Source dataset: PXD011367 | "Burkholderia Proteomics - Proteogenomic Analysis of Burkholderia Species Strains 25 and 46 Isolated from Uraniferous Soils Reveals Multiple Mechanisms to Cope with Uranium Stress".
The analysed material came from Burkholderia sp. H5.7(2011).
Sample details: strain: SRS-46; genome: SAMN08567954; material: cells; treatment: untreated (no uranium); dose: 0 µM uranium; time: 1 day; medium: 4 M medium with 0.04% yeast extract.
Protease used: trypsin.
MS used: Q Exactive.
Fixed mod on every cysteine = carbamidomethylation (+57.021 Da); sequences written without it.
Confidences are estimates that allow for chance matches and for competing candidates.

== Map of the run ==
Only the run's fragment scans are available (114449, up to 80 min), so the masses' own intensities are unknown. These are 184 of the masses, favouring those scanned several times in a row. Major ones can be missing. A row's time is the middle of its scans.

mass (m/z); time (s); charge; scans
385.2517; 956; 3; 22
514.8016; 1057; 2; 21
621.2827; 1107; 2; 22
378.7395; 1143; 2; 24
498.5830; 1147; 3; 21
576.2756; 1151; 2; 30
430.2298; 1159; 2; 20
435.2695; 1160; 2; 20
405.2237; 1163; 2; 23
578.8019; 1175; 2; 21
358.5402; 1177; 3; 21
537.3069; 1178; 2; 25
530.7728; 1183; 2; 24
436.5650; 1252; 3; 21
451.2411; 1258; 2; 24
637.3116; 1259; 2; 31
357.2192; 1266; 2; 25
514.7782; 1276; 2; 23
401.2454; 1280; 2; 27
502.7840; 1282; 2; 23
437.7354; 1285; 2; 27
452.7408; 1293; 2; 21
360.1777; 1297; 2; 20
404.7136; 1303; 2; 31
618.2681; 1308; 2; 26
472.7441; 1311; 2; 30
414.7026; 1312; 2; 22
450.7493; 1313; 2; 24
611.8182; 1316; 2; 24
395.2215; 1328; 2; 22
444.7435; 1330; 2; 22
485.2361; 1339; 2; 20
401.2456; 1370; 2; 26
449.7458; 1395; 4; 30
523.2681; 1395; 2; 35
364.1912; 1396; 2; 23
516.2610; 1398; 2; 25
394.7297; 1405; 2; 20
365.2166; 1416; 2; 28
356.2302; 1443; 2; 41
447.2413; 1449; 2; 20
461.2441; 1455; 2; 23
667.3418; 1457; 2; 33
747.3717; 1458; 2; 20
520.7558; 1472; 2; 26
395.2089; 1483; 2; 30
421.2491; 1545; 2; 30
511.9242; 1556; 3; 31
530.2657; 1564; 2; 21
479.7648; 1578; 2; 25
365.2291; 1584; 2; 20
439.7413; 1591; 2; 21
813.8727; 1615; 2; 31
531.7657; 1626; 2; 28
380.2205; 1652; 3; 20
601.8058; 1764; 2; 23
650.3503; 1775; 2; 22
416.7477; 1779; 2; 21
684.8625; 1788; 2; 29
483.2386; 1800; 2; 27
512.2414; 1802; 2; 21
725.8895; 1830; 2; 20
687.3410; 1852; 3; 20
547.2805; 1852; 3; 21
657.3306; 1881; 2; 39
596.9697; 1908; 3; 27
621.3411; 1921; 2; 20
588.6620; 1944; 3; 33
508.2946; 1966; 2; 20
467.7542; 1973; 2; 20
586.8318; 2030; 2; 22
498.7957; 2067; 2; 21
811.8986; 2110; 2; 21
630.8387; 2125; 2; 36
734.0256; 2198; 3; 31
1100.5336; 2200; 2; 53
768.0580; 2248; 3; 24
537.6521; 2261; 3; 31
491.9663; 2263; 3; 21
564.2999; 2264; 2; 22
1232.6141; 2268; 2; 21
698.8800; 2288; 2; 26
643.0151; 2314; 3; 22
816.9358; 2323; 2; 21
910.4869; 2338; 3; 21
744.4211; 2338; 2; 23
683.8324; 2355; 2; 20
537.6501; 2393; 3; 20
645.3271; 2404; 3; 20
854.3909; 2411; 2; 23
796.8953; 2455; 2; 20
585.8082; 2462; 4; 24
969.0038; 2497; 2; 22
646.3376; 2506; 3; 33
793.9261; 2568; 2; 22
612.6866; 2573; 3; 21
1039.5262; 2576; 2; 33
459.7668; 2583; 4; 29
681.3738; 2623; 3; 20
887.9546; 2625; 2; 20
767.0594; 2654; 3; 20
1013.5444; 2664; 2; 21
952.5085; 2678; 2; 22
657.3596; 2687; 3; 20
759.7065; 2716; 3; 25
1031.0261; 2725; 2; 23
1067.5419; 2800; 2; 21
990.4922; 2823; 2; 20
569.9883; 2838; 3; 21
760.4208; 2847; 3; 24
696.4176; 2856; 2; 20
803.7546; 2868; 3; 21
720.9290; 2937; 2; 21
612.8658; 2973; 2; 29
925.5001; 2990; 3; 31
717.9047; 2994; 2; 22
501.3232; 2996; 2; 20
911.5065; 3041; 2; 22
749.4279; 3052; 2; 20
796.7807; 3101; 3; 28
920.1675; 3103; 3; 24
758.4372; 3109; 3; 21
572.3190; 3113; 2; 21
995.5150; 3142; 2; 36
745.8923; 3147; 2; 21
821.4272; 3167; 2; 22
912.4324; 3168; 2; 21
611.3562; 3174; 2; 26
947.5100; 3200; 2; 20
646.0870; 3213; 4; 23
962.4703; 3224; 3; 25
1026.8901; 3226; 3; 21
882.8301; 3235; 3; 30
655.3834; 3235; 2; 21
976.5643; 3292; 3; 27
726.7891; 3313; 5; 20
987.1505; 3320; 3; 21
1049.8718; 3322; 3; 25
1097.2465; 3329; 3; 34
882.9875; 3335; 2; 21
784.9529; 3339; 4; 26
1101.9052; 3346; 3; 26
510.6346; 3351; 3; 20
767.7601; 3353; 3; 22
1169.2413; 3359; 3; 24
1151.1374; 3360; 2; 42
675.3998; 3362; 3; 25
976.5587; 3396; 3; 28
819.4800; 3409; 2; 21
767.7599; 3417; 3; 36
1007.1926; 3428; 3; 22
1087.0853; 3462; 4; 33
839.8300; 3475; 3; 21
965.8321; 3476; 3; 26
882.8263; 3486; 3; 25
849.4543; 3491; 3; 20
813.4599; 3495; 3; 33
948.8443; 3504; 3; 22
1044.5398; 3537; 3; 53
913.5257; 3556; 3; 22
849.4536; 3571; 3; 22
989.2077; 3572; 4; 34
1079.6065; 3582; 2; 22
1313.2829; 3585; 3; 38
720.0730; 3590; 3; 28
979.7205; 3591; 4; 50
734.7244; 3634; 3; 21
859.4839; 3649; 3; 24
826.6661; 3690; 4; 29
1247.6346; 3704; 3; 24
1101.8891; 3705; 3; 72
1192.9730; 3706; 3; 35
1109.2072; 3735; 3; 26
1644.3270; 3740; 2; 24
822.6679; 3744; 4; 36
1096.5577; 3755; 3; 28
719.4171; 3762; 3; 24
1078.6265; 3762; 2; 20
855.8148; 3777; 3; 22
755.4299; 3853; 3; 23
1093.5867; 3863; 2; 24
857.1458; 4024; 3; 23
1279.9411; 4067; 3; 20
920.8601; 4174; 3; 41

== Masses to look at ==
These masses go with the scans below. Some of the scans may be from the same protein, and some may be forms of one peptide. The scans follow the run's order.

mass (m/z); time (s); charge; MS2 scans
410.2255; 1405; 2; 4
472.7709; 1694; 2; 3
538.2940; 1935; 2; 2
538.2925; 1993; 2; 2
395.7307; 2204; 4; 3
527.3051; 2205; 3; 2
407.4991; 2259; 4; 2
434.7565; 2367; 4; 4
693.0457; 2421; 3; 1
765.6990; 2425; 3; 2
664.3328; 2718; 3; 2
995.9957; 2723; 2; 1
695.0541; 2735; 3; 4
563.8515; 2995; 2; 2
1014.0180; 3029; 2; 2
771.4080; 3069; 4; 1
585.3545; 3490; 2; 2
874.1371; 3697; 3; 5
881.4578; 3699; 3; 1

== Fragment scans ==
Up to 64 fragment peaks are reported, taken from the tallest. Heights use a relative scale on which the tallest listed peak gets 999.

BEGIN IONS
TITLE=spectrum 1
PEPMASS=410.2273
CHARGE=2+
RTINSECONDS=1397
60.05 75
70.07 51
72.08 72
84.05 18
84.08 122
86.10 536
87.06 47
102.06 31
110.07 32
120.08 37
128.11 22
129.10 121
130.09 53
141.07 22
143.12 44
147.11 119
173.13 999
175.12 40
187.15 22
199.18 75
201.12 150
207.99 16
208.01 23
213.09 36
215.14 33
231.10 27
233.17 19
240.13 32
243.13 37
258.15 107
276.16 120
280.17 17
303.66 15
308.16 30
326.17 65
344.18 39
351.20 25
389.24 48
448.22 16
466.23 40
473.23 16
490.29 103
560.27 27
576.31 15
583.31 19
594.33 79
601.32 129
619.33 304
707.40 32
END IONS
Candidate sequences:
- SLETIEK [secure, 99%]
Peaks accounted for: 60.05 is a1 | 84.05 is imm. E-H2O | 84.08 is imm. K-NH3 | 86.10 is imm. L/I | 102.06 is imm. E | 129.10 is y1-H2O | 130.09 is y1-NH3 | 147.11 is y1 | 173.13 is a2 | 187.15 is internal-TI-CO | 201.12 is b2 | 213.09 is internal-ET-H2O | 215.14 is internal-TI | 231.10 is internal-ET | 243.13 is internal-LE | 258.15 is y2-H2O | 276.16 is y2 | 326.17 is internal-LET-H2O | 344.18 is internal-LET | 389.24 is y3 | 473.23 is internal-ETIE | 490.29 is y4 | 601.32 is y5-H2O | 619.33 is y5

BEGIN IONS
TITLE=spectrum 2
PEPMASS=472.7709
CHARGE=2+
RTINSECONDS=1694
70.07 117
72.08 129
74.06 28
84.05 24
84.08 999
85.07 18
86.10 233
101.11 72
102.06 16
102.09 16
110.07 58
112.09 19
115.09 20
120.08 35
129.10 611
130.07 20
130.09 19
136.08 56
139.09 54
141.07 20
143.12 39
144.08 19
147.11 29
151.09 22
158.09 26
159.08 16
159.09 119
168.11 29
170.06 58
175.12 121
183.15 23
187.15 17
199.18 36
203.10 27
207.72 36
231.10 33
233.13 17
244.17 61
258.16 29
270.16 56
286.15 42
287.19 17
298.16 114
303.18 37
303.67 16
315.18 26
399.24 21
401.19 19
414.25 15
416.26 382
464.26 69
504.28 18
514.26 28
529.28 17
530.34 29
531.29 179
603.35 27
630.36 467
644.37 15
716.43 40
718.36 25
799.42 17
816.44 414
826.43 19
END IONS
Candidate sequences:
- KWVDLGAR [secure, 99%]
Peaks accounted for: 72.08 is imm. V | 84.08 is imm. K-NH3 | 86.10 is imm. L/I | 101.11 is a1 | 112.09 is imm. R-NH3 | 158.09 is y1-NH3 | 159.09 is imm. W | 175.12 is y1 | 286.15 is y3-NH3 | 287.19 is a2 | 298.16 is b2-NH3 | 303.18 is y3 | 315.18 is b2 | 399.24 is y4-NH3 | 401.19 is internal-WVD | 414.25 is b3 | 416.26 is y4 | 464.26 is prec-NH3++ | 514.26 is y5-NH3 | 529.28 is b4 | 531.29 is y5 | 630.36 is y6 | 816.44 is y7

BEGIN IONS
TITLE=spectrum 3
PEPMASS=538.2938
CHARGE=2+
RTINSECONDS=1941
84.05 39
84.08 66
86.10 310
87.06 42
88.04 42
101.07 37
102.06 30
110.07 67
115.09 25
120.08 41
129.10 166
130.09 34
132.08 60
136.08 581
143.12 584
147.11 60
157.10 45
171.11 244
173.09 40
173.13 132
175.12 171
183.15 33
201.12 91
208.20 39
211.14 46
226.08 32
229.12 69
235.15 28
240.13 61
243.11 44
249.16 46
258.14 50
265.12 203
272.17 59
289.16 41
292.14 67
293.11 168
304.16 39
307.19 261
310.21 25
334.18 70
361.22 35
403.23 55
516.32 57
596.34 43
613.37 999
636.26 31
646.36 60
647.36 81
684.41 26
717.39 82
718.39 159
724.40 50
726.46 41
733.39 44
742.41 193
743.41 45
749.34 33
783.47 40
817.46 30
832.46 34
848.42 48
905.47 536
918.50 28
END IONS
Candidate sequences:
- AVYEPLVER [secure, 99%]
Peaks accounted for: 84.05 is imm. E-H2O | 86.10 is imm. L/I | 102.06 is imm. E | 136.08 is imm. Y | 143.12 is a2 | 171.11 is b2 | 175.12 is y1 | 183.15 is internal-PL-CO | 201.12 is internal-VE-CO | 211.14 is internal-PL | 229.12 is internal-VE | 265.12 is internal-YE-CO | 293.11 is internal-YE | 304.16 is y2 | 307.19 is y5++ | 310.21 is internal-PLV | 334.18 is b3 | 403.23 is y3 | 516.32 is y4 | 596.34 is y5-NH3 | 613.37 is y5 | 724.40 is y6-H2O | 742.41 is y6 | 905.47 is y7

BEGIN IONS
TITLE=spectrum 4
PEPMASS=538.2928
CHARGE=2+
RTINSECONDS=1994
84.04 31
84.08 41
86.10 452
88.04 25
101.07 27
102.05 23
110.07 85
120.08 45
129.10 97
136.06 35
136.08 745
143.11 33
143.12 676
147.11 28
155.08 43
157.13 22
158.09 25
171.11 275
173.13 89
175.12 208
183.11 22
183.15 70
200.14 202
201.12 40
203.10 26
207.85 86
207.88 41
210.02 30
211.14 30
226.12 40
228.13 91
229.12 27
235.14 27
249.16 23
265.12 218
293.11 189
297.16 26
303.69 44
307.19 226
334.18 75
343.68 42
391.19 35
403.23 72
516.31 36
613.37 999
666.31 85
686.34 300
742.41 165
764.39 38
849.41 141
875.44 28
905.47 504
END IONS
The same precursor as scan 3. Shared peaks include scan 3's b3, y1, y3, y4, y5, y5++, y6 and y7.
Candidate sequences:
- AVYEPLVER [secure, 99%]
Peaks accounted for: 84.04 is imm. E-H2O | 86.10 is imm. L/I | 102.05 is imm. E | 136.08 is imm. Y | 143.12 is a2 | 158.09 is y1-NH3 | 171.11 is b2 | 175.12 is y1 | 183.15 is internal-PL-CO | 201.12 is internal-VE-CO | 211.14 is internal-PL | 229.12 is internal-VE | 265.12 is internal-YE-CO | 293.11 is internal-YE | 307.19 is y5++ | 334.18 is b3 | 403.23 is y3 | 516.31 is y4 | 613.37 is y5 | 742.41 is y6 | 905.47 is y7

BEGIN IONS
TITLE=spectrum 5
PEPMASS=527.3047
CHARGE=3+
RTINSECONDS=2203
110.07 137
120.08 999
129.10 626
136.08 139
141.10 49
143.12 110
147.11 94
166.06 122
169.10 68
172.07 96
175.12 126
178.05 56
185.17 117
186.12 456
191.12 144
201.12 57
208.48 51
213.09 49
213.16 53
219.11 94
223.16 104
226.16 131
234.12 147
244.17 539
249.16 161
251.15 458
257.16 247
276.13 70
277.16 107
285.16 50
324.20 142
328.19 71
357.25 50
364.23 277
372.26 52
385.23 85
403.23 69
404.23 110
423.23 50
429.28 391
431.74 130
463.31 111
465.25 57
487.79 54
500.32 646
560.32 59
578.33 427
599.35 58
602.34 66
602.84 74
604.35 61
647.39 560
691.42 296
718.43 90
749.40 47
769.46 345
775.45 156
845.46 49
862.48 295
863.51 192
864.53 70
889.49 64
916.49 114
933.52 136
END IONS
Candidate sequences:
- LHLVDLNGAFAGKPK [secure, 99%]
Peaks accounted for: 110.07 is imm. H | 120.08 is imm. F | 129.10 is y1-H2O | 147.11 is y1 | 172.07 is internal-NG | 185.17 is internal-LV-CO | 186.12 is internal-GK | 191.12 is internal-AF-CO | 213.16 is internal-LV | 219.11 is internal-AF | 223.16 is a2 | 226.16 is y2-H2O | 244.17 is y2 | 251.15 is b2 | 257.16 is internal-AGK | 276.13 is internal-GAF | 285.16 is internal-LNG | 324.20 is y6++ | 328.19 is internal-LVD | 364.23 is b3 | 372.26 is y3 | 403.23 is b7++ | 423.23 is b8-NH3++ | 429.28 is y4 | 431.74 is b8++ | 463.31 is b4 | 465.25 is internal-HLVD | 500.32 is y5 | 560.32 is b5-H2O | 578.33 is b5 | 647.39 is y6 | 691.42 is b6 | 718.43 is y7 | 775.45 is y8 | 845.46 is b8-NH3 | 862.48 is b8 | 889.49 is y9 | 916.49 is b9-NH3 | 933.52 is b9

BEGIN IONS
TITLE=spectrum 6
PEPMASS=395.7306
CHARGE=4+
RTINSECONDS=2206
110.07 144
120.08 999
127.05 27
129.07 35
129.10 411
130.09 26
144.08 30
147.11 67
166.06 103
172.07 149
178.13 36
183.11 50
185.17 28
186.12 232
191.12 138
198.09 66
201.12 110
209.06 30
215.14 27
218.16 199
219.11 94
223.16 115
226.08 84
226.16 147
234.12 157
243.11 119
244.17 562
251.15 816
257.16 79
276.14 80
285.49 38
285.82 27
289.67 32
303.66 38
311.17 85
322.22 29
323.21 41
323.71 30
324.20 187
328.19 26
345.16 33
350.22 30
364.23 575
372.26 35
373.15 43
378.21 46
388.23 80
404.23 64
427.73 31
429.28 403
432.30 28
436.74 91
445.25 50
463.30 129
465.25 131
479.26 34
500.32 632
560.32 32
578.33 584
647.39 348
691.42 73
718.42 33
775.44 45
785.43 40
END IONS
Same neutral mass as scan 5, at another charge and at about the same time. Recurring here: scan 5's y2, y3, y4, y5, y6, y6++, y7 and y8.
Candidate sequences:
- LHLVDLNGAFAGKPK [secure, 99%]
Peaks accounted for: 110.07 is imm. H | 120.08 is imm. F | 129.07 is internal-GA | 129.10 is y1-H2O | 130.09 is y1-NH3 | 144.08 is internal-NG-CO | 147.11 is y1 | 172.07 is internal-NG | 186.12 is internal-GK | 191.12 is internal-AF-CO | 215.14 is y4++ | 219.11 is internal-AF | 223.16 is a2 | 226.16 is y2-H2O | 243.11 is internal-NGA | 244.17 is y2 | 251.15 is b2 | 257.16 is internal-AGK | 276.14 is internal-GAF | 289.67 is b5++ | 324.20 is y6++ | 328.19 is internal-LVD | 350.22 is internal-HLV | 364.23 is b3 | 372.26 is y3 | 388.23 is y8++ | 404.23 is internal-FAGK | 429.28 is y4 | 436.74 is y9-NH3++ | 445.25 is y9++ | 463.30 is b4 | 465.25 is internal-HLVD | 500.32 is y5 | 560.32 is b5-H2O | 578.33 is b5 | 647.39 is y6 | 691.42 is b6 | 718.42 is y7 | 775.44 is y8

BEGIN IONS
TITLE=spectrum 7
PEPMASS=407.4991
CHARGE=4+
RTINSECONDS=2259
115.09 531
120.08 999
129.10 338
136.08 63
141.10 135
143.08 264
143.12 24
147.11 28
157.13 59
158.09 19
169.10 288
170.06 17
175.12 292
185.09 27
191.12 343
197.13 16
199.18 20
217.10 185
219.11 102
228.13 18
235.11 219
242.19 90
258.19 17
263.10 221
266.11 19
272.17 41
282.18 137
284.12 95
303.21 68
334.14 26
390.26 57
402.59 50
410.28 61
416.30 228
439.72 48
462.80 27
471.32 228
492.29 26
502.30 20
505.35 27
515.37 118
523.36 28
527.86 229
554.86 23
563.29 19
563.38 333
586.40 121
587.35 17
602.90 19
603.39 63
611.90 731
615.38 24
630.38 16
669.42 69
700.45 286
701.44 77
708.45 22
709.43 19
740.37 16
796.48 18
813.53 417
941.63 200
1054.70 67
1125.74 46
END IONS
Candidate sequences:
- AAFDPALKLNAVIKR [secure, 99%]
Peaks accounted for: 115.09 is a2 | 120.08 is imm. F | 141.10 is internal-PA-CO | 143.08 is b2 | 158.09 is y1-NH3 | 169.10 is internal-PA | 175.12 is y1 | 191.12 is internal-AF-CO | 219.11 is internal-AF | 228.13 is internal-LN | 235.11 is internal-FD-CO | 242.19 is internal-LK | 258.19 is y4++ | 263.10 is internal-FD | 282.18 is internal-PAL | 284.12 is internal-DPA | 303.21 is y2 | 334.14 is internal-AFD | 410.28 is internal-PALK | 416.30 is y3 | 462.80 is y8-NH3++ | 471.32 is y8++ | 515.37 is y4 | 523.36 is internal-PALKL | 527.86 is y9++ | 554.86 is y10-NH3++ | 563.38 is y10++ | 586.40 is y5 | 603.39 is y11-NH3++ | 611.90 is y11++ | 669.42 is y12++ | 700.45 is y6 | 813.53 is y7 | 941.63 is y8

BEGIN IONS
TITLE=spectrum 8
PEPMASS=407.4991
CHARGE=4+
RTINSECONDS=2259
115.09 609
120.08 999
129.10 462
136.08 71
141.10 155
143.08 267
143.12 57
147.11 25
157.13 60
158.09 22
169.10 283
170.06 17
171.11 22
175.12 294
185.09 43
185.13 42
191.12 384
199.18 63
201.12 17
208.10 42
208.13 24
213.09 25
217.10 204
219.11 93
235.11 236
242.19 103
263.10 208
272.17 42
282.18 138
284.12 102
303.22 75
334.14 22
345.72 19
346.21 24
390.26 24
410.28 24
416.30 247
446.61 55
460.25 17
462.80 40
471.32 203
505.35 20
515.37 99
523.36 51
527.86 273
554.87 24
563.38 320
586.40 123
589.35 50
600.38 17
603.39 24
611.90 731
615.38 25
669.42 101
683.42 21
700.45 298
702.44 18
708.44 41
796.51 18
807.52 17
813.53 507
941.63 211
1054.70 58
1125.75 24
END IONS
Same precursor as scan 7 and at about the same time. Shared peaks include scan 7's y6, y7, y8, y8++, y9++, y10++, y11++ and y12++.
Candidate sequences:
- AAFDPALKLNAVIKR [secure, 99%]
Peaks accounted for: 115.09 is a2 | 120.08 is imm. F | 141.10 is internal-PA-CO | 143.08 is b2 | 143.12 is internal-AV-CO | 157.13 is internal-AL-CO | 158.09 is y1-NH3 | 169.10 is internal-PA | 171.11 is internal-AV | 175.12 is y1 | 185.09 is internal-DP-CO | 185.13 is internal-AL | 191.12 is internal-AF-CO | 213.09 is internal-DP | 219.11 is internal-AF | 235.11 is internal-FD-CO | 242.19 is internal-LK | 263.10 is internal-FD | 282.18 is internal-PAL | 284.12 is internal-DPA | 303.22 is y2 | 334.14 is internal-AFD | 410.28 is internal-PALK | 416.30 is y3 | 446.61 is y12+++ | 462.80 is y8-NH3++ | 471.32 is y8++ | 515.37 is y4 | 523.36 is internal-PALKL | 527.86 is y9++ | 554.87 is y10-NH3++ | 563.38 is y10++ | 586.40 is y5 | 603.39 is y11-NH3++ | 611.90 is y11++ | 669.42 is y12++ | 683.42 is y6-NH3 | 700.45 is y6 | 796.51 is y7-NH3 | 813.53 is y7 | 941.63 is y8 | 1125.75 is y10

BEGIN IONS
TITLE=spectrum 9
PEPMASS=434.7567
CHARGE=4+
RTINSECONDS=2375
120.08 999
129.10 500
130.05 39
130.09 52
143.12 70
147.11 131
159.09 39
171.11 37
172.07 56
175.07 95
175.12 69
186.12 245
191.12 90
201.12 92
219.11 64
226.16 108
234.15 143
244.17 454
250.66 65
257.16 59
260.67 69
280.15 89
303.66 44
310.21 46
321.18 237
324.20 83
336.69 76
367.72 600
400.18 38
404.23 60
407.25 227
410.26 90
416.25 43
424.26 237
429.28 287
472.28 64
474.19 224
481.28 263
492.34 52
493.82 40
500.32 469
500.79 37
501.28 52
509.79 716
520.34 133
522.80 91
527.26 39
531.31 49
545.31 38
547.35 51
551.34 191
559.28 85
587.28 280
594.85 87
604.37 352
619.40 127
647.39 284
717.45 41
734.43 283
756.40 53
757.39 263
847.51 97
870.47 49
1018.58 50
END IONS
Compared with scan 6, this peptide measures about 156.10 Da heavier. The peaks in common include scan 6's y1, y2, y4, y5, y6 and y6++. Moved by the same mass, divided by the ion's charge: scan 6's b2 to 407.25 (b3 here), b3 to 520.34 (b4 here), b4 to 619.40 (b5 here), b5 to 734.43 (b6 here), b5++ to 367.72 (b6++ here).
Candidate sequences:
- RLHLVDLNGAFAGKPK [secure, 99%]
Peaks accounted for: 120.08 is imm. F | 129.10 is y1-H2O | 130.09 is y1-NH3 | 147.11 is y1 | 172.07 is internal-NG | 186.12 is internal-GK | 191.12 is internal-AF-CO | 219.11 is internal-AF | 226.16 is y2-H2O | 244.17 is y2 | 250.66 is y5++ | 257.16 is internal-AGK | 260.67 is b4++ | 310.21 is b5++ | 324.20 is y6++ | 367.72 is b6++ | 400.18 is internal-DLNG | 404.23 is internal-FAGK | 407.25 is b3 | 424.26 is b7++ | 429.28 is y4 | 472.28 is b8-H2O++ | 481.28 is b8++ | 492.34 is a4 | 500.32 is y5 | 500.79 is b9-H2O++ | 501.28 is b9-NH3++ | 509.79 is b9++ | 520.34 is b4 | 545.31 is b10++ | 619.40 is b5 | 647.39 is y6 | 734.43 is b6 | 847.51 is b7 | 1018.58 is b9
Likely also present: DSDRILGILSSK/3 at m/z 435.25, with 234.15 is y2 | 321.18 is y3 | 474.19 is b4 | 547.35 is y5 | 587.28 is b5 | 604.37 is y6 | 717.45 is y7 | 757.39 is b7 | 870.47 is b8

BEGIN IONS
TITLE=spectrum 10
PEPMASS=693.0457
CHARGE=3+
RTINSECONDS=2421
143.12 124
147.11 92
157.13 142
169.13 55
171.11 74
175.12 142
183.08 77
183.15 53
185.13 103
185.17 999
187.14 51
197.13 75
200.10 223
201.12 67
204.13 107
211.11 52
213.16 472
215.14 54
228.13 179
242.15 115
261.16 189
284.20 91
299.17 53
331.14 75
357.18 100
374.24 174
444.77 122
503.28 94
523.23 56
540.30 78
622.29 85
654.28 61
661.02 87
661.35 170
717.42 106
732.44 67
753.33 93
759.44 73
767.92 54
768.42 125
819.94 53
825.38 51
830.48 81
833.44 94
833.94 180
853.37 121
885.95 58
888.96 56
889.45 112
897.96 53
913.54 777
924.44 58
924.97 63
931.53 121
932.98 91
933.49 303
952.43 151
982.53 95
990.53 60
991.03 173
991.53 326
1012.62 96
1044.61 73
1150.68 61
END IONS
Candidate sequences:
- LVAQMAAENHVPVTLELGGK [secure, 99%]
Peaks accounted for: 143.12 is internal-VA-CO | 147.11 is y1 | 169.13 is internal-VP-CO | 171.11 is internal-VA | 185.17 is a2 | 187.14 is internal-TL-CO | 197.13 is internal-VP | 200.10 is internal-AQ | 201.12 is internal-VT | 204.13 is y2 | 213.16 is b2 | 215.14 is internal-TL | 228.13 is internal-LGG | 261.16 is y3 | 284.20 is b3 | 299.17 is internal-VAQ | 331.14 is internal-AQM | 357.18 is internal-ELGG | 374.24 is y4 | 503.28 is y5 | 540.30 is internal-PVTLE | 717.42 is y7 | 767.92 is y15++ | 833.44 is y16++ | 833.94 is y16++ M+1 | 888.96 is y17-NH3++ | 889.45 is y17-NH3++ M+1 | 913.54 is y9 | 932.98 is y18++ | 982.53 is y19++ | 1012.62 is y10

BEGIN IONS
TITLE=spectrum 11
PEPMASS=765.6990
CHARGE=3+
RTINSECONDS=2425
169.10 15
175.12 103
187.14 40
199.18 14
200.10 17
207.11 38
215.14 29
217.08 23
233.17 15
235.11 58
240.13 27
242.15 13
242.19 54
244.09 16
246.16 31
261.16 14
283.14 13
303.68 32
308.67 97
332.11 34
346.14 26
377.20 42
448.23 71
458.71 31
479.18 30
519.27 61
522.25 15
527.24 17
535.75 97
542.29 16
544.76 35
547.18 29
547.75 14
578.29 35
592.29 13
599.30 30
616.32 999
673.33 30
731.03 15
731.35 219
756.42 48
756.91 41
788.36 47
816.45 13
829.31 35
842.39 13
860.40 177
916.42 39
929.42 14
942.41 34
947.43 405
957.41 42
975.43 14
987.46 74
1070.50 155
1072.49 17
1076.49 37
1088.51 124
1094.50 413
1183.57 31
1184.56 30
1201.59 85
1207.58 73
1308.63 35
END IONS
Candidate sequences:
- LKQGDMDQATIFSEDPAAMAR [secure, 99%]
Peaks accounted for: 169.10 is internal-PA | 175.12 is y1 | 187.14 is internal-TI-CO | 200.10 is internal-QA | 207.11 is internal-FS-CO | 215.14 is internal-TI | 217.08 is internal-SE | 233.17 is internal-IF-CO | 235.11 is internal-FS | 240.13 is internal-PAA | 242.19 is b2 | 244.09 is internal-DQ | 246.16 is y2 | 261.16 is internal-IF | 308.67 is y6++ | 332.11 is internal-SED | 377.20 is y3 | 448.23 is y4 | 458.71 is b8++ | 479.18 is internal-FSED | 519.27 is y5 | 535.75 is b10-H2O++ | 542.29 is b5 | 544.76 is b10++ | 547.75 is y10++ | 592.29 is b11-H2O++ | 599.30 is y6-NH3 | 616.32 is y6 | 673.33 is b6 | 731.35 is y7 | 788.36 is b7 | 842.39 is y8-H2O | 860.40 is y8 | 916.42 is b8 | 929.42 is y9-H2O | 947.43 is y9 | 987.46 is b9 | 1070.50 is b10-H2O | 1076.49 is y10-H2O | 1088.51 is b10 | 1094.50 is y10 | 1183.57 is b11-H2O | 1184.56 is b11-NH3 | 1201.59 is b11 | 1207.58 is y11 | 1308.63 is y12

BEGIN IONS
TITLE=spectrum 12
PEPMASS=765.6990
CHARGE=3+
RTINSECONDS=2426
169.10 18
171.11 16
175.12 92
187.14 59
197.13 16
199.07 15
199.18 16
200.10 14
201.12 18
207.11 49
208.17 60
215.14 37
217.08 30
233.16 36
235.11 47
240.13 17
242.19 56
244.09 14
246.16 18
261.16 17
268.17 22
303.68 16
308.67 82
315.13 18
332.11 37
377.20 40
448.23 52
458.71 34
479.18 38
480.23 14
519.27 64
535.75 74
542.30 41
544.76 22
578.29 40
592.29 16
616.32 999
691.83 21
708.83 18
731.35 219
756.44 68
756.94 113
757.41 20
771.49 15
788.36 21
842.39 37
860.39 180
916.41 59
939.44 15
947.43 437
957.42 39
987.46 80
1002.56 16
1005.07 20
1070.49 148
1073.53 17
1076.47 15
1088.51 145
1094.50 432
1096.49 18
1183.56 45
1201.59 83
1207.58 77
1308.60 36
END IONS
Same precursor as scan 11 and at about the same time. The peaks in common include that scan's y5, y6, y6++, y7, y8, y9, y10 and y11.
Candidate sequences:
- LKQGDMDQATIFSEDPAAMAR [secure, 99%]
Peaks accounted for: 169.10 is internal-PA | 175.12 is y1 | 187.14 is internal-TI-CO | 197.13 is internal-TI-H2O | 199.07 is internal-SE-H2O | 200.10 is internal-QA | 207.11 is internal-FS-CO | 215.14 is internal-TI | 217.08 is internal-SE | 233.16 is internal-IF-CO | 235.11 is internal-FS | 240.13 is internal-PAA | 242.19 is b2 | 244.09 is internal-DQ | 246.16 is y2 | 261.16 is internal-IF | 308.67 is y6++ | 332.11 is internal-SED | 377.20 is y3 | 448.23 is y4 | 458.71 is b8++ | 479.18 is internal-FSED | 519.27 is y5 | 535.75 is b10-H2O++ | 542.30 is b5 | 544.76 is b10++ | 592.29 is b11-H2O++ | 616.32 is y6 | 731.35 is y7 | 788.36 is b7 | 842.39 is y8-H2O | 860.39 is y8 | 916.41 is b8 | 947.43 is y9 | 987.46 is b9 | 1070.49 is b10-H2O | 1088.51 is b10 | 1094.50 is y10 | 1201.59 is b11 | 1207.58 is y11

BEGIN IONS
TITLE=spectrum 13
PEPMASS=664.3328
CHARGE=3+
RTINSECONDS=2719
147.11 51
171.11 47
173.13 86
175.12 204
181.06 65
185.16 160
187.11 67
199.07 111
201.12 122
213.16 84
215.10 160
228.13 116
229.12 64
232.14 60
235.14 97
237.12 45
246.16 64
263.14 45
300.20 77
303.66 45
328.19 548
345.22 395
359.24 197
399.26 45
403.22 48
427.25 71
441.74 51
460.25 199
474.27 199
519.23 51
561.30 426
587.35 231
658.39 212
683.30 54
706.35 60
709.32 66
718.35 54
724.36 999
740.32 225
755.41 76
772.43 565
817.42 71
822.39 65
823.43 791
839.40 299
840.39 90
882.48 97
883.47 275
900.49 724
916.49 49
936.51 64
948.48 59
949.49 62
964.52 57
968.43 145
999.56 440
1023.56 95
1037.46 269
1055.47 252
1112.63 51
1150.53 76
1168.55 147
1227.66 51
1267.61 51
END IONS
Candidate sequences:
- KFEDYGVESIVYTDIGR [secure, 99%]
Peaks accounted for: 171.11 is internal-IG | 173.13 is internal-SI-CO | 175.12 is y1 | 185.16 is internal-IV-CO | 201.12 is internal-SI | 213.16 is internal-IV | 229.12 is internal-VE | 232.14 is y2 | 235.14 is internal-VY-CO | 263.14 is internal-VY | 345.22 is y3 | 403.22 is y7-H2O++ | 460.25 is y4 | 519.23 is b9-H2O++ | 561.30 is y5 | 683.30 is b5 | 706.35 is y6-H2O | 724.36 is y6 | 740.32 is b6 | 823.43 is y7 | 839.40 is b7 | 936.51 is y8 | 968.43 is b8 | 1023.56 is y9 | 1037.46 is b9-H2O | 1055.47 is b9 | 1150.53 is b10-H2O | 1168.55 is b10 | 1267.61 is b11

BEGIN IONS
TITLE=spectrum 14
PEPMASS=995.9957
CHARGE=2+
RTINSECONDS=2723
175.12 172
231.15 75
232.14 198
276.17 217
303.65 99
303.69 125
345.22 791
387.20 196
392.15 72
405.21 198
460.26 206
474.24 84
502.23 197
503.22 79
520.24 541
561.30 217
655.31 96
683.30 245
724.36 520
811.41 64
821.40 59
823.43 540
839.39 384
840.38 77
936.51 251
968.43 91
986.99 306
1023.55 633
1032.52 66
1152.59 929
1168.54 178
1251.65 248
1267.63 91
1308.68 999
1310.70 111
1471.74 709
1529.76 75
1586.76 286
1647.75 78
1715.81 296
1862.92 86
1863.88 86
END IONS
The same neutral mass as scan 13, at another charge and at about the same time. Recurring here: scan 13's y2, y3, y4, y5, y6, y7, y8 and y9.
Candidate sequences:
- KFEDYGVESIVYTDIGR [secure, 98%]
Peaks accounted for: 175.12 is y1 | 232.14 is y2 | 276.17 is b2 | 345.22 is y3 | 387.20 is b3-H2O | 392.15 is internal-FED | 405.21 is b3 | 460.26 is y4 | 502.23 is b4-H2O | 520.24 is b4 | 561.30 is y5 | 655.31 is a5 | 683.30 is b5 | 724.36 is y6 | 823.43 is y7 | 839.39 is b7 | 936.51 is y8 | 968.43 is b8 | 986.99 is prec-H2O++ | 1023.55 is y9 | 1152.59 is y10 | 1168.54 is b10 | 1251.65 is y11 | 1267.63 is b11 | 1308.68 is y12 | 1471.74 is y13 | 1586.76 is y14 | 1715.81 is y15

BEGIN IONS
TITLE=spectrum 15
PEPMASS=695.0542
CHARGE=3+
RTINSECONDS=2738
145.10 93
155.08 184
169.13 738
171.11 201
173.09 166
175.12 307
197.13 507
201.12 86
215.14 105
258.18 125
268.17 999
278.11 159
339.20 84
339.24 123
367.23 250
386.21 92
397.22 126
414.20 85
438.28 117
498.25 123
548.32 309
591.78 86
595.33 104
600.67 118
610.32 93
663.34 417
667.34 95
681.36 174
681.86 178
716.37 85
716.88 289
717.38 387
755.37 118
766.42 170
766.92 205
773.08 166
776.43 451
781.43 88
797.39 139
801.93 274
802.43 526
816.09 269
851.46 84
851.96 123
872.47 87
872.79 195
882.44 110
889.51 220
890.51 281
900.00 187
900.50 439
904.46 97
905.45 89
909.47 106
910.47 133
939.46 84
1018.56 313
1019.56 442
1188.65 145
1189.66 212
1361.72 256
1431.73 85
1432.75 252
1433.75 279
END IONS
Candidate sequences:
- ATLPVAVAGDGIEIIDSTGKR [probable, 90%]
Peaks accounted for: 145.10 is a2 | 155.08 is b2-H2O | 173.09 is b2 | 175.12 is y1 | 268.17 is b3-H2O | 367.23 is internal-PVAV | 548.32 is y5 | 663.34 is y6 | 716.37 is y14++ | 776.43 is y7 | 889.51 is y8 | 1018.56 is y9 | 1188.65 is y11 | 1189.66 is y11 M+1

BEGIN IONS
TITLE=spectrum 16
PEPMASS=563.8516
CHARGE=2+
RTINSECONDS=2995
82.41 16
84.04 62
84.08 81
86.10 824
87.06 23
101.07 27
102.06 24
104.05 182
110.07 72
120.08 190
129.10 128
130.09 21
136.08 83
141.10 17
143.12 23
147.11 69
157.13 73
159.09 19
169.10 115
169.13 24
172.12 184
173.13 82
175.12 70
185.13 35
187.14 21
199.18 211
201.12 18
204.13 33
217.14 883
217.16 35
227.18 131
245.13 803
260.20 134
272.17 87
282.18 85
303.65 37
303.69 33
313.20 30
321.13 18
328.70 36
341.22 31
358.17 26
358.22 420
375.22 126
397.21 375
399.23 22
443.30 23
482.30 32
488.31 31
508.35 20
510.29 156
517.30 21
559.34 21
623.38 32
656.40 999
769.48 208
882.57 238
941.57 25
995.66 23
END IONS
Candidate sequences:
- MLLIPAIDLK [secure, 99%]
Peaks accounted for: 84.08 is imm. K-NH3 | 86.10 is imm. L/I | 104.05 is imm. M | 129.10 is y1-H2O | 130.09 is y1-NH3 | 141.10 is internal-PA-CO | 147.11 is y1 | 157.13 is internal-AI-CO | 169.10 is internal-PA | 185.13 is internal-AI | 199.18 is internal-LL-CO | 217.14 is a2 | 227.18 is internal-LL | 245.13 is b2 | 260.20 is y2 | 282.18 is internal-IPA | 328.70 is y6++ | 358.22 is b3 | 375.22 is y3 | 397.21 is internal-PAID | 488.31 is y4 | 510.29 is internal-PAIDL | 559.34 is y5 | 656.40 is y6 | 769.48 is y7 | 882.57 is y8 | 995.66 is y9

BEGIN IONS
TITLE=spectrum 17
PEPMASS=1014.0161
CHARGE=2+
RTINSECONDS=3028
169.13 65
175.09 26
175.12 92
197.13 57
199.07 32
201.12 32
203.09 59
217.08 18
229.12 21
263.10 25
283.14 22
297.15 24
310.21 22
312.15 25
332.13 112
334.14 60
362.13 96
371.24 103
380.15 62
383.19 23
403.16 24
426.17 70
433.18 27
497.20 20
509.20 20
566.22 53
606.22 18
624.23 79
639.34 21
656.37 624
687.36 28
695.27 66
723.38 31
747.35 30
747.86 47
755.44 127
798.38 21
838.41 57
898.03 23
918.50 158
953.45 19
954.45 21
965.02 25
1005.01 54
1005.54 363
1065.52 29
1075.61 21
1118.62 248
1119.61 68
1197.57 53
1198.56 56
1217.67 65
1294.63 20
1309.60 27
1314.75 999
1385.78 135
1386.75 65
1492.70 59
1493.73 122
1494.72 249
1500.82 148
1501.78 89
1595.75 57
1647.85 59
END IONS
Candidate sequences:
- ESYFDAPVLSYVPSTPVR [secure, 99%]
Peaks accounted for: 169.13 is internal-PV-CO | 175.12 is y1 | 197.13 is internal-PV | 199.07 is b2-H2O | 201.12 is internal-LS | 217.08 is b2 | 263.10 is internal-FD | 310.21 is internal-PVL | 362.13 is b3-H2O | 371.24 is y3 | 380.15 is b3 | 383.19 is internal-DAPV | 426.17 is internal-YFD | 497.20 is internal-YFDA | 509.20 is b4-H2O | 624.23 is b5-H2O | 639.34 is y6-NH3 | 656.37 is y6 | 695.27 is b6-H2O | 755.44 is y7 | 918.50 is y8 | 1005.01 is prec-H2O++ | 1005.54 is y9 | 1118.62 is y10 | 1314.75 is y12 | 1385.78 is y13 | 1500.82 is y14

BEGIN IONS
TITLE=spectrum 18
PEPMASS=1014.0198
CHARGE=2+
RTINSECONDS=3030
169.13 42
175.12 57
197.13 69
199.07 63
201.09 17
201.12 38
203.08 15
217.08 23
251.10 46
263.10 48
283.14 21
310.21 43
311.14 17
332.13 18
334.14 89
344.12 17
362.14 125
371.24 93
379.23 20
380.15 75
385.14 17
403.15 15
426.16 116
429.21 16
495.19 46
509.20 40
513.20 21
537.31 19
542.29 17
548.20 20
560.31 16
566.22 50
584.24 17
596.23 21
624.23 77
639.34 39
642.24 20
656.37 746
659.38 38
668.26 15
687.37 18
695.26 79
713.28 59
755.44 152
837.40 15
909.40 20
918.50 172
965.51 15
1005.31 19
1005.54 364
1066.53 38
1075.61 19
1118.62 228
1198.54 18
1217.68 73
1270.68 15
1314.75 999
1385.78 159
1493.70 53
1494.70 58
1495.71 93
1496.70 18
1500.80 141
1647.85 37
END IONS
Same precursor as scan 17 and at about the same time. Shared peaks include that scan's y6, y7, y8, y9, y10, y12, y13 and y14.
Candidate sequences:
- ESYFDAPVLSYVPSTPVR [secure, 99%]
Peaks accounted for: 169.13 is internal-PV-CO | 175.12 is y1 | 197.13 is internal-PV | 199.07 is b2-H2O | 201.12 is internal-LS | 217.08 is b2 | 251.10 is internal-SY | 263.10 is internal-FD | 283.14 is internal-YF-CO | 310.21 is internal-PVL | 311.14 is internal-YF | 334.14 is internal-FDA | 362.14 is b3-H2O | 371.24 is y3 | 380.15 is b3 | 426.16 is internal-YFD | 509.20 is b4-H2O | 513.20 is internal-SYFD | 542.29 is y5-NH3 | 560.31 is internal-PVLSY | 624.23 is b5-H2O | 639.34 is y6-NH3 | 642.24 is b5 | 656.37 is y6 | 659.38 is internal-PVLSYV | 695.26 is b6-H2O | 713.28 is b6 | 755.44 is y7 | 909.40 is b8 | 918.50 is y8 | 1005.54 is y9 | 1118.62 is y10 | 1217.68 is y11 | 1314.75 is y12 | 1385.78 is y13 | 1500.80 is y14 | 1647.85 is y15

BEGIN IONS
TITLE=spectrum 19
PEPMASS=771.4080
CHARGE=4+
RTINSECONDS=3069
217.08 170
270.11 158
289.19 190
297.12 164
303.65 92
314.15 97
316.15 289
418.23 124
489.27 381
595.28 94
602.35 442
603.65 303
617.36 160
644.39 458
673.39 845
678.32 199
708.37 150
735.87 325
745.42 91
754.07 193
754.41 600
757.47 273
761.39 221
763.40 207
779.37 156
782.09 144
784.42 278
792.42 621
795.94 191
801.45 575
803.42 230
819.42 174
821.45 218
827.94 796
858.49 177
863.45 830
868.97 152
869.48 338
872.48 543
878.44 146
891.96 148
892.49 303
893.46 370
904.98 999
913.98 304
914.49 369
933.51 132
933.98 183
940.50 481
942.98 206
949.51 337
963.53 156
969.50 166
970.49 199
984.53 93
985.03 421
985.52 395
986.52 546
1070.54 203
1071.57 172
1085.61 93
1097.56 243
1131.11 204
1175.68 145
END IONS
Candidate sequences:
- ASLAHDLLAAQQHNLAATAAQNAQALAEAAK [secure, 99%]
Peaks accounted for: 289.19 is y3 | 314.15 is internal-AQN | 418.23 is y4 | 489.27 is y5 | 595.28 is b6 | 602.35 is y6 | 673.39 is y7 | 708.37 is b7 | 735.87 is b14++ | 761.39 is b23+++ | 784.42 is y8-NH3 | 792.42 is b15++ | 801.45 is y8 | 819.42 is b16-NH3++ | 821.45 is b8 | 827.94 is b16++ | 863.45 is b17++ | 872.48 is y9 | 892.49 is b9 | 904.98 is b18-H2O++ | 913.98 is b18++ | 940.50 is b19-H2O++ | 949.51 is b19++ | 963.53 is b10 | 969.50 is y10-NH3 | 985.03 is b20++ | 986.52 is y10 | 1097.56 is y11-NH3

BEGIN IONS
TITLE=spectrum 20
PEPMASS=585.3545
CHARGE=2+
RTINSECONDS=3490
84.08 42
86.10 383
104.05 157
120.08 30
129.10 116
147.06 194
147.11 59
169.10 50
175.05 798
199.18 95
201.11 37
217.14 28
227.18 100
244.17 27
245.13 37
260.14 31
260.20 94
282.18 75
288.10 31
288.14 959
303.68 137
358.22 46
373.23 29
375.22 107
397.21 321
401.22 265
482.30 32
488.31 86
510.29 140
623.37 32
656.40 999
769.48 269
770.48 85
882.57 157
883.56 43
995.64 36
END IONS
Against scan 16, this peptide measures about 43.01 Da heavier. The peaks in common include scan 16's y1, y2, y3, y4, y6, y7 and y8. Moved by the same mass: that scan's b2 to 288.14, b3 to 401.22.
Candidate sequences:
- [Carbamyl]-MLLIPAIDLK [probable, 90%]
Peaks accounted for: 84.08 is imm. K-NH3 | 86.10 is imm. L/I | 104.05 is imm. M | 129.10 is y1-H2O | 147.06 is a1 | 147.11 is y1 | 169.10 is internal-PA | 175.05 is b1 | 199.18 is internal-LL-CO | 227.18 is internal-LL | 260.14 is a2 | 260.20 is y2 | 282.18 is internal-IPA | 288.14 is b2 | 373.23 is a3 | 375.22 is y3 | 397.21 is internal-PAID | 401.22 is b3 | 488.31 is y4 | 510.29 is internal-PAIDL | 656.40 is y6 | 769.48 is y7 | 882.57 is y8

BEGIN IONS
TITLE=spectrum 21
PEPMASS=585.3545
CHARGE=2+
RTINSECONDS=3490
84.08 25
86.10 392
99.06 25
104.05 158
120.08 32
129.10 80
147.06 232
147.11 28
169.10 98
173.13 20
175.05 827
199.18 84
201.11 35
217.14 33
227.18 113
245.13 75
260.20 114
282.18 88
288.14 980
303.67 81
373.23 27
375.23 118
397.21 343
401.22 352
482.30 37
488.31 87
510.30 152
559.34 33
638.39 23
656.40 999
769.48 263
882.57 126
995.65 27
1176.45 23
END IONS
The same precursor as scan 20 and at about the same time. The peaks in common include scan 20's b3, y1, y2, y3, y4, y6, y7 and y8.
Candidate sequences:
- [Carbamyl]-MLLIPAIDLK [probable, 90%]
Peaks accounted for: 84.08 is imm. K-NH3 | 86.10 is imm. L/I | 104.05 is imm. M | 129.10 is y1-H2O | 147.06 is a1 | 147.11 is y1 | 169.10 is internal-PA | 175.05 is b1 | 199.18 is internal-LL-CO | 227.18 is internal-LL | 260.20 is y2 | 282.18 is internal-IPA | 288.14 is b2 | 373.23 is a3 | 375.23 is y3 | 397.21 is internal-PAID | 401.22 is b3 | 488.31 is y4 | 510.30 is internal-PAIDL | 559.34 is y5 | 638.39 is y6-H2O | 656.40 is y6 | 769.48 is y7 | 882.57 is y8 | 995.65 is y9

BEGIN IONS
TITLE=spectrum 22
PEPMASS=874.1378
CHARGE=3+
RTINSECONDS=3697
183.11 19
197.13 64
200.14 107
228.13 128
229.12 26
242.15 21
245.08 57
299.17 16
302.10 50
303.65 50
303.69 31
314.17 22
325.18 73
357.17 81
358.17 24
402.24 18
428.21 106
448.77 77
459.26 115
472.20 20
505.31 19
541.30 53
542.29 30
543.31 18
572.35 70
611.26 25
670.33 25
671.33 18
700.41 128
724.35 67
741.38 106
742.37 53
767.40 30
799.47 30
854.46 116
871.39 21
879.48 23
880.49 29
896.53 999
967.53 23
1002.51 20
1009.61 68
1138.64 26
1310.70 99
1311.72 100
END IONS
Candidate sequences:
- NLEAIEAILDEVGDEIPVQLGGGIR [secure, 99%]
Peaks accounted for: 197.13 is internal-PV | 200.14 is a2 | 228.13 is b2 | 229.12 is internal-LD | 242.15 is internal-QL | 245.08 is internal-DE | 299.17 is internal-QLG | 302.10 is internal-GDE | 314.17 is internal-LEA | 325.18 is internal-PVQ | 357.17 is b3 | 402.24 is y4 | 428.21 is b4 | 448.77 is y9++ | 459.26 is y5 | 505.31 is y10++ | 541.30 is b5 | 572.35 is y6 | 670.33 is b6 | 700.41 is y7 | 724.35 is b7-NH3 | 741.38 is b7 | 799.47 is y8 | 854.46 is b8 | 879.48 is y9-NH3 | 896.53 is y9 | 967.53 is y19-NH3++ | 1009.61 is y10 | 1138.64 is y11 | 1310.70 is b12

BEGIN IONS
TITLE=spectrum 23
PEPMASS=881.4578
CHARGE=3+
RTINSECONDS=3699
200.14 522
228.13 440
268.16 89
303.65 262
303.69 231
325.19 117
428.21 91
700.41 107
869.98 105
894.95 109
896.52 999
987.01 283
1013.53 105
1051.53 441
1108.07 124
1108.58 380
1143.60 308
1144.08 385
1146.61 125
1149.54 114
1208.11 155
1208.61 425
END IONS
Candidate sequences:
- NLEAIEAILDEVGDEIPVQLGGGIR + a sodium ion in place of a proton (+21.982 Da) (site open) [uncertain, 40%]
- anything else [uncertain, 60%]
Peaks accounted for: 200.14 is a2 | 228.13 is b2 | 325.19 is internal-PVQ | 428.21 is b4 | 700.41 is y7 | 894.95 is y17++ | 896.52 is y9 | 987.01 is y19++ | 1051.53 is y20++ | 1108.07 is y21++ | 1143.60 is y22++ | 1208.11 is y23++ | 1208.61 is y23++ M+1

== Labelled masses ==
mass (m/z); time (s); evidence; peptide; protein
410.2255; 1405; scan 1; SLETIEK; hisA
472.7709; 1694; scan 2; KWVDLGAR; hisA
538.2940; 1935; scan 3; AVYEPLVER; Aldehyde dehydrogenase (A0ABD6Q6W1)
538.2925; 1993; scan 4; AVYEPLVER; Aldehyde dehydrogenase (A0ABD6Q6W1)
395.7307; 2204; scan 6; LHLVDLNGAFAGKPK; hisA
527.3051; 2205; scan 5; LHLVDLNGAFAGKPK; hisA
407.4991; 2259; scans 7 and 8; AAFDPALKLNAVIKR; Uncharacterized protein (A0A124NFE5)
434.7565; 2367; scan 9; RLHLVDLNGAFAGKPK; hisA
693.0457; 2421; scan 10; LVAQMAAENHVPVTLELGGK; Aldehyde dehydrogenase (A0ABD6Q6W1)
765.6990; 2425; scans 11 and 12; LKQGDMDQATIFSEDPAAMAR; hisA
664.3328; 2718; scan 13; KFEDYGVESIVYTDIGR; hisA
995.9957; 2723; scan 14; KFEDYGVESIVYTDIGR; hisA
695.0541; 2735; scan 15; ATLPVAVAGDGIEIIDSTGKR; Uncharacterized protein (A0A124NFE5)
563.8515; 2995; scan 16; MLLIPAIDLK; hisA
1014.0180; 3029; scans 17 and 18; ESYFDAPVLSYVPSTPVR; Iron-containing redox enzyme family protein (A0A1B4LKG4)
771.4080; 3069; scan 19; ASLAHDLLAAQQHNLAATAAQNAQALAEAAK; MurR/RpiR family transcriptional regulator (A0AB74D0T8)
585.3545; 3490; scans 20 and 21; [Carbamyl]-MLLIPAIDLK; hisA
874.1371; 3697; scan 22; NLEAIEAILDEVGDEIPVQLGGGIR; hisA
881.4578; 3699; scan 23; NLEAIEAILDEVGDEIPVQLGGGIR, carrying a sodium ion in place of a proton (+21.982 Da) at an undetermined site (only a guess); hisA, if the peptide is right

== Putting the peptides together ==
- Scans 1, 2, 5, 6, 9, 11, 12, 13, 14, 16, 20, 21 and 22: 8 peptides of 1-(5-phosphoribosyl)-5-[(5-phosphoribosylamino)methylideneamino] imidazole-4-carboxamide isomerase (hisA, A0A2S8IPK6, Burkholderia cepacia). These scans cover residues 1-10, 17-93 and 156-172 of its 251 residues. Scan 23 may belong here too.
- Scans 3, 4 and 10: 2 peptides of Aldehyde dehydrogenase (BGV66_10255, A0ABD6Q6W1, Burkholderia ubonensis). These scans cover residues 233-252 and 293-301 of its 479 residues.
- Scans 7, 8 and 15: 2 peptides of Uncharacterized protein (WL29_11135, A0A124NFE5, Burkholderia ubonensis). These scans cover residues 11-31 and 373-387 of its 444 residues.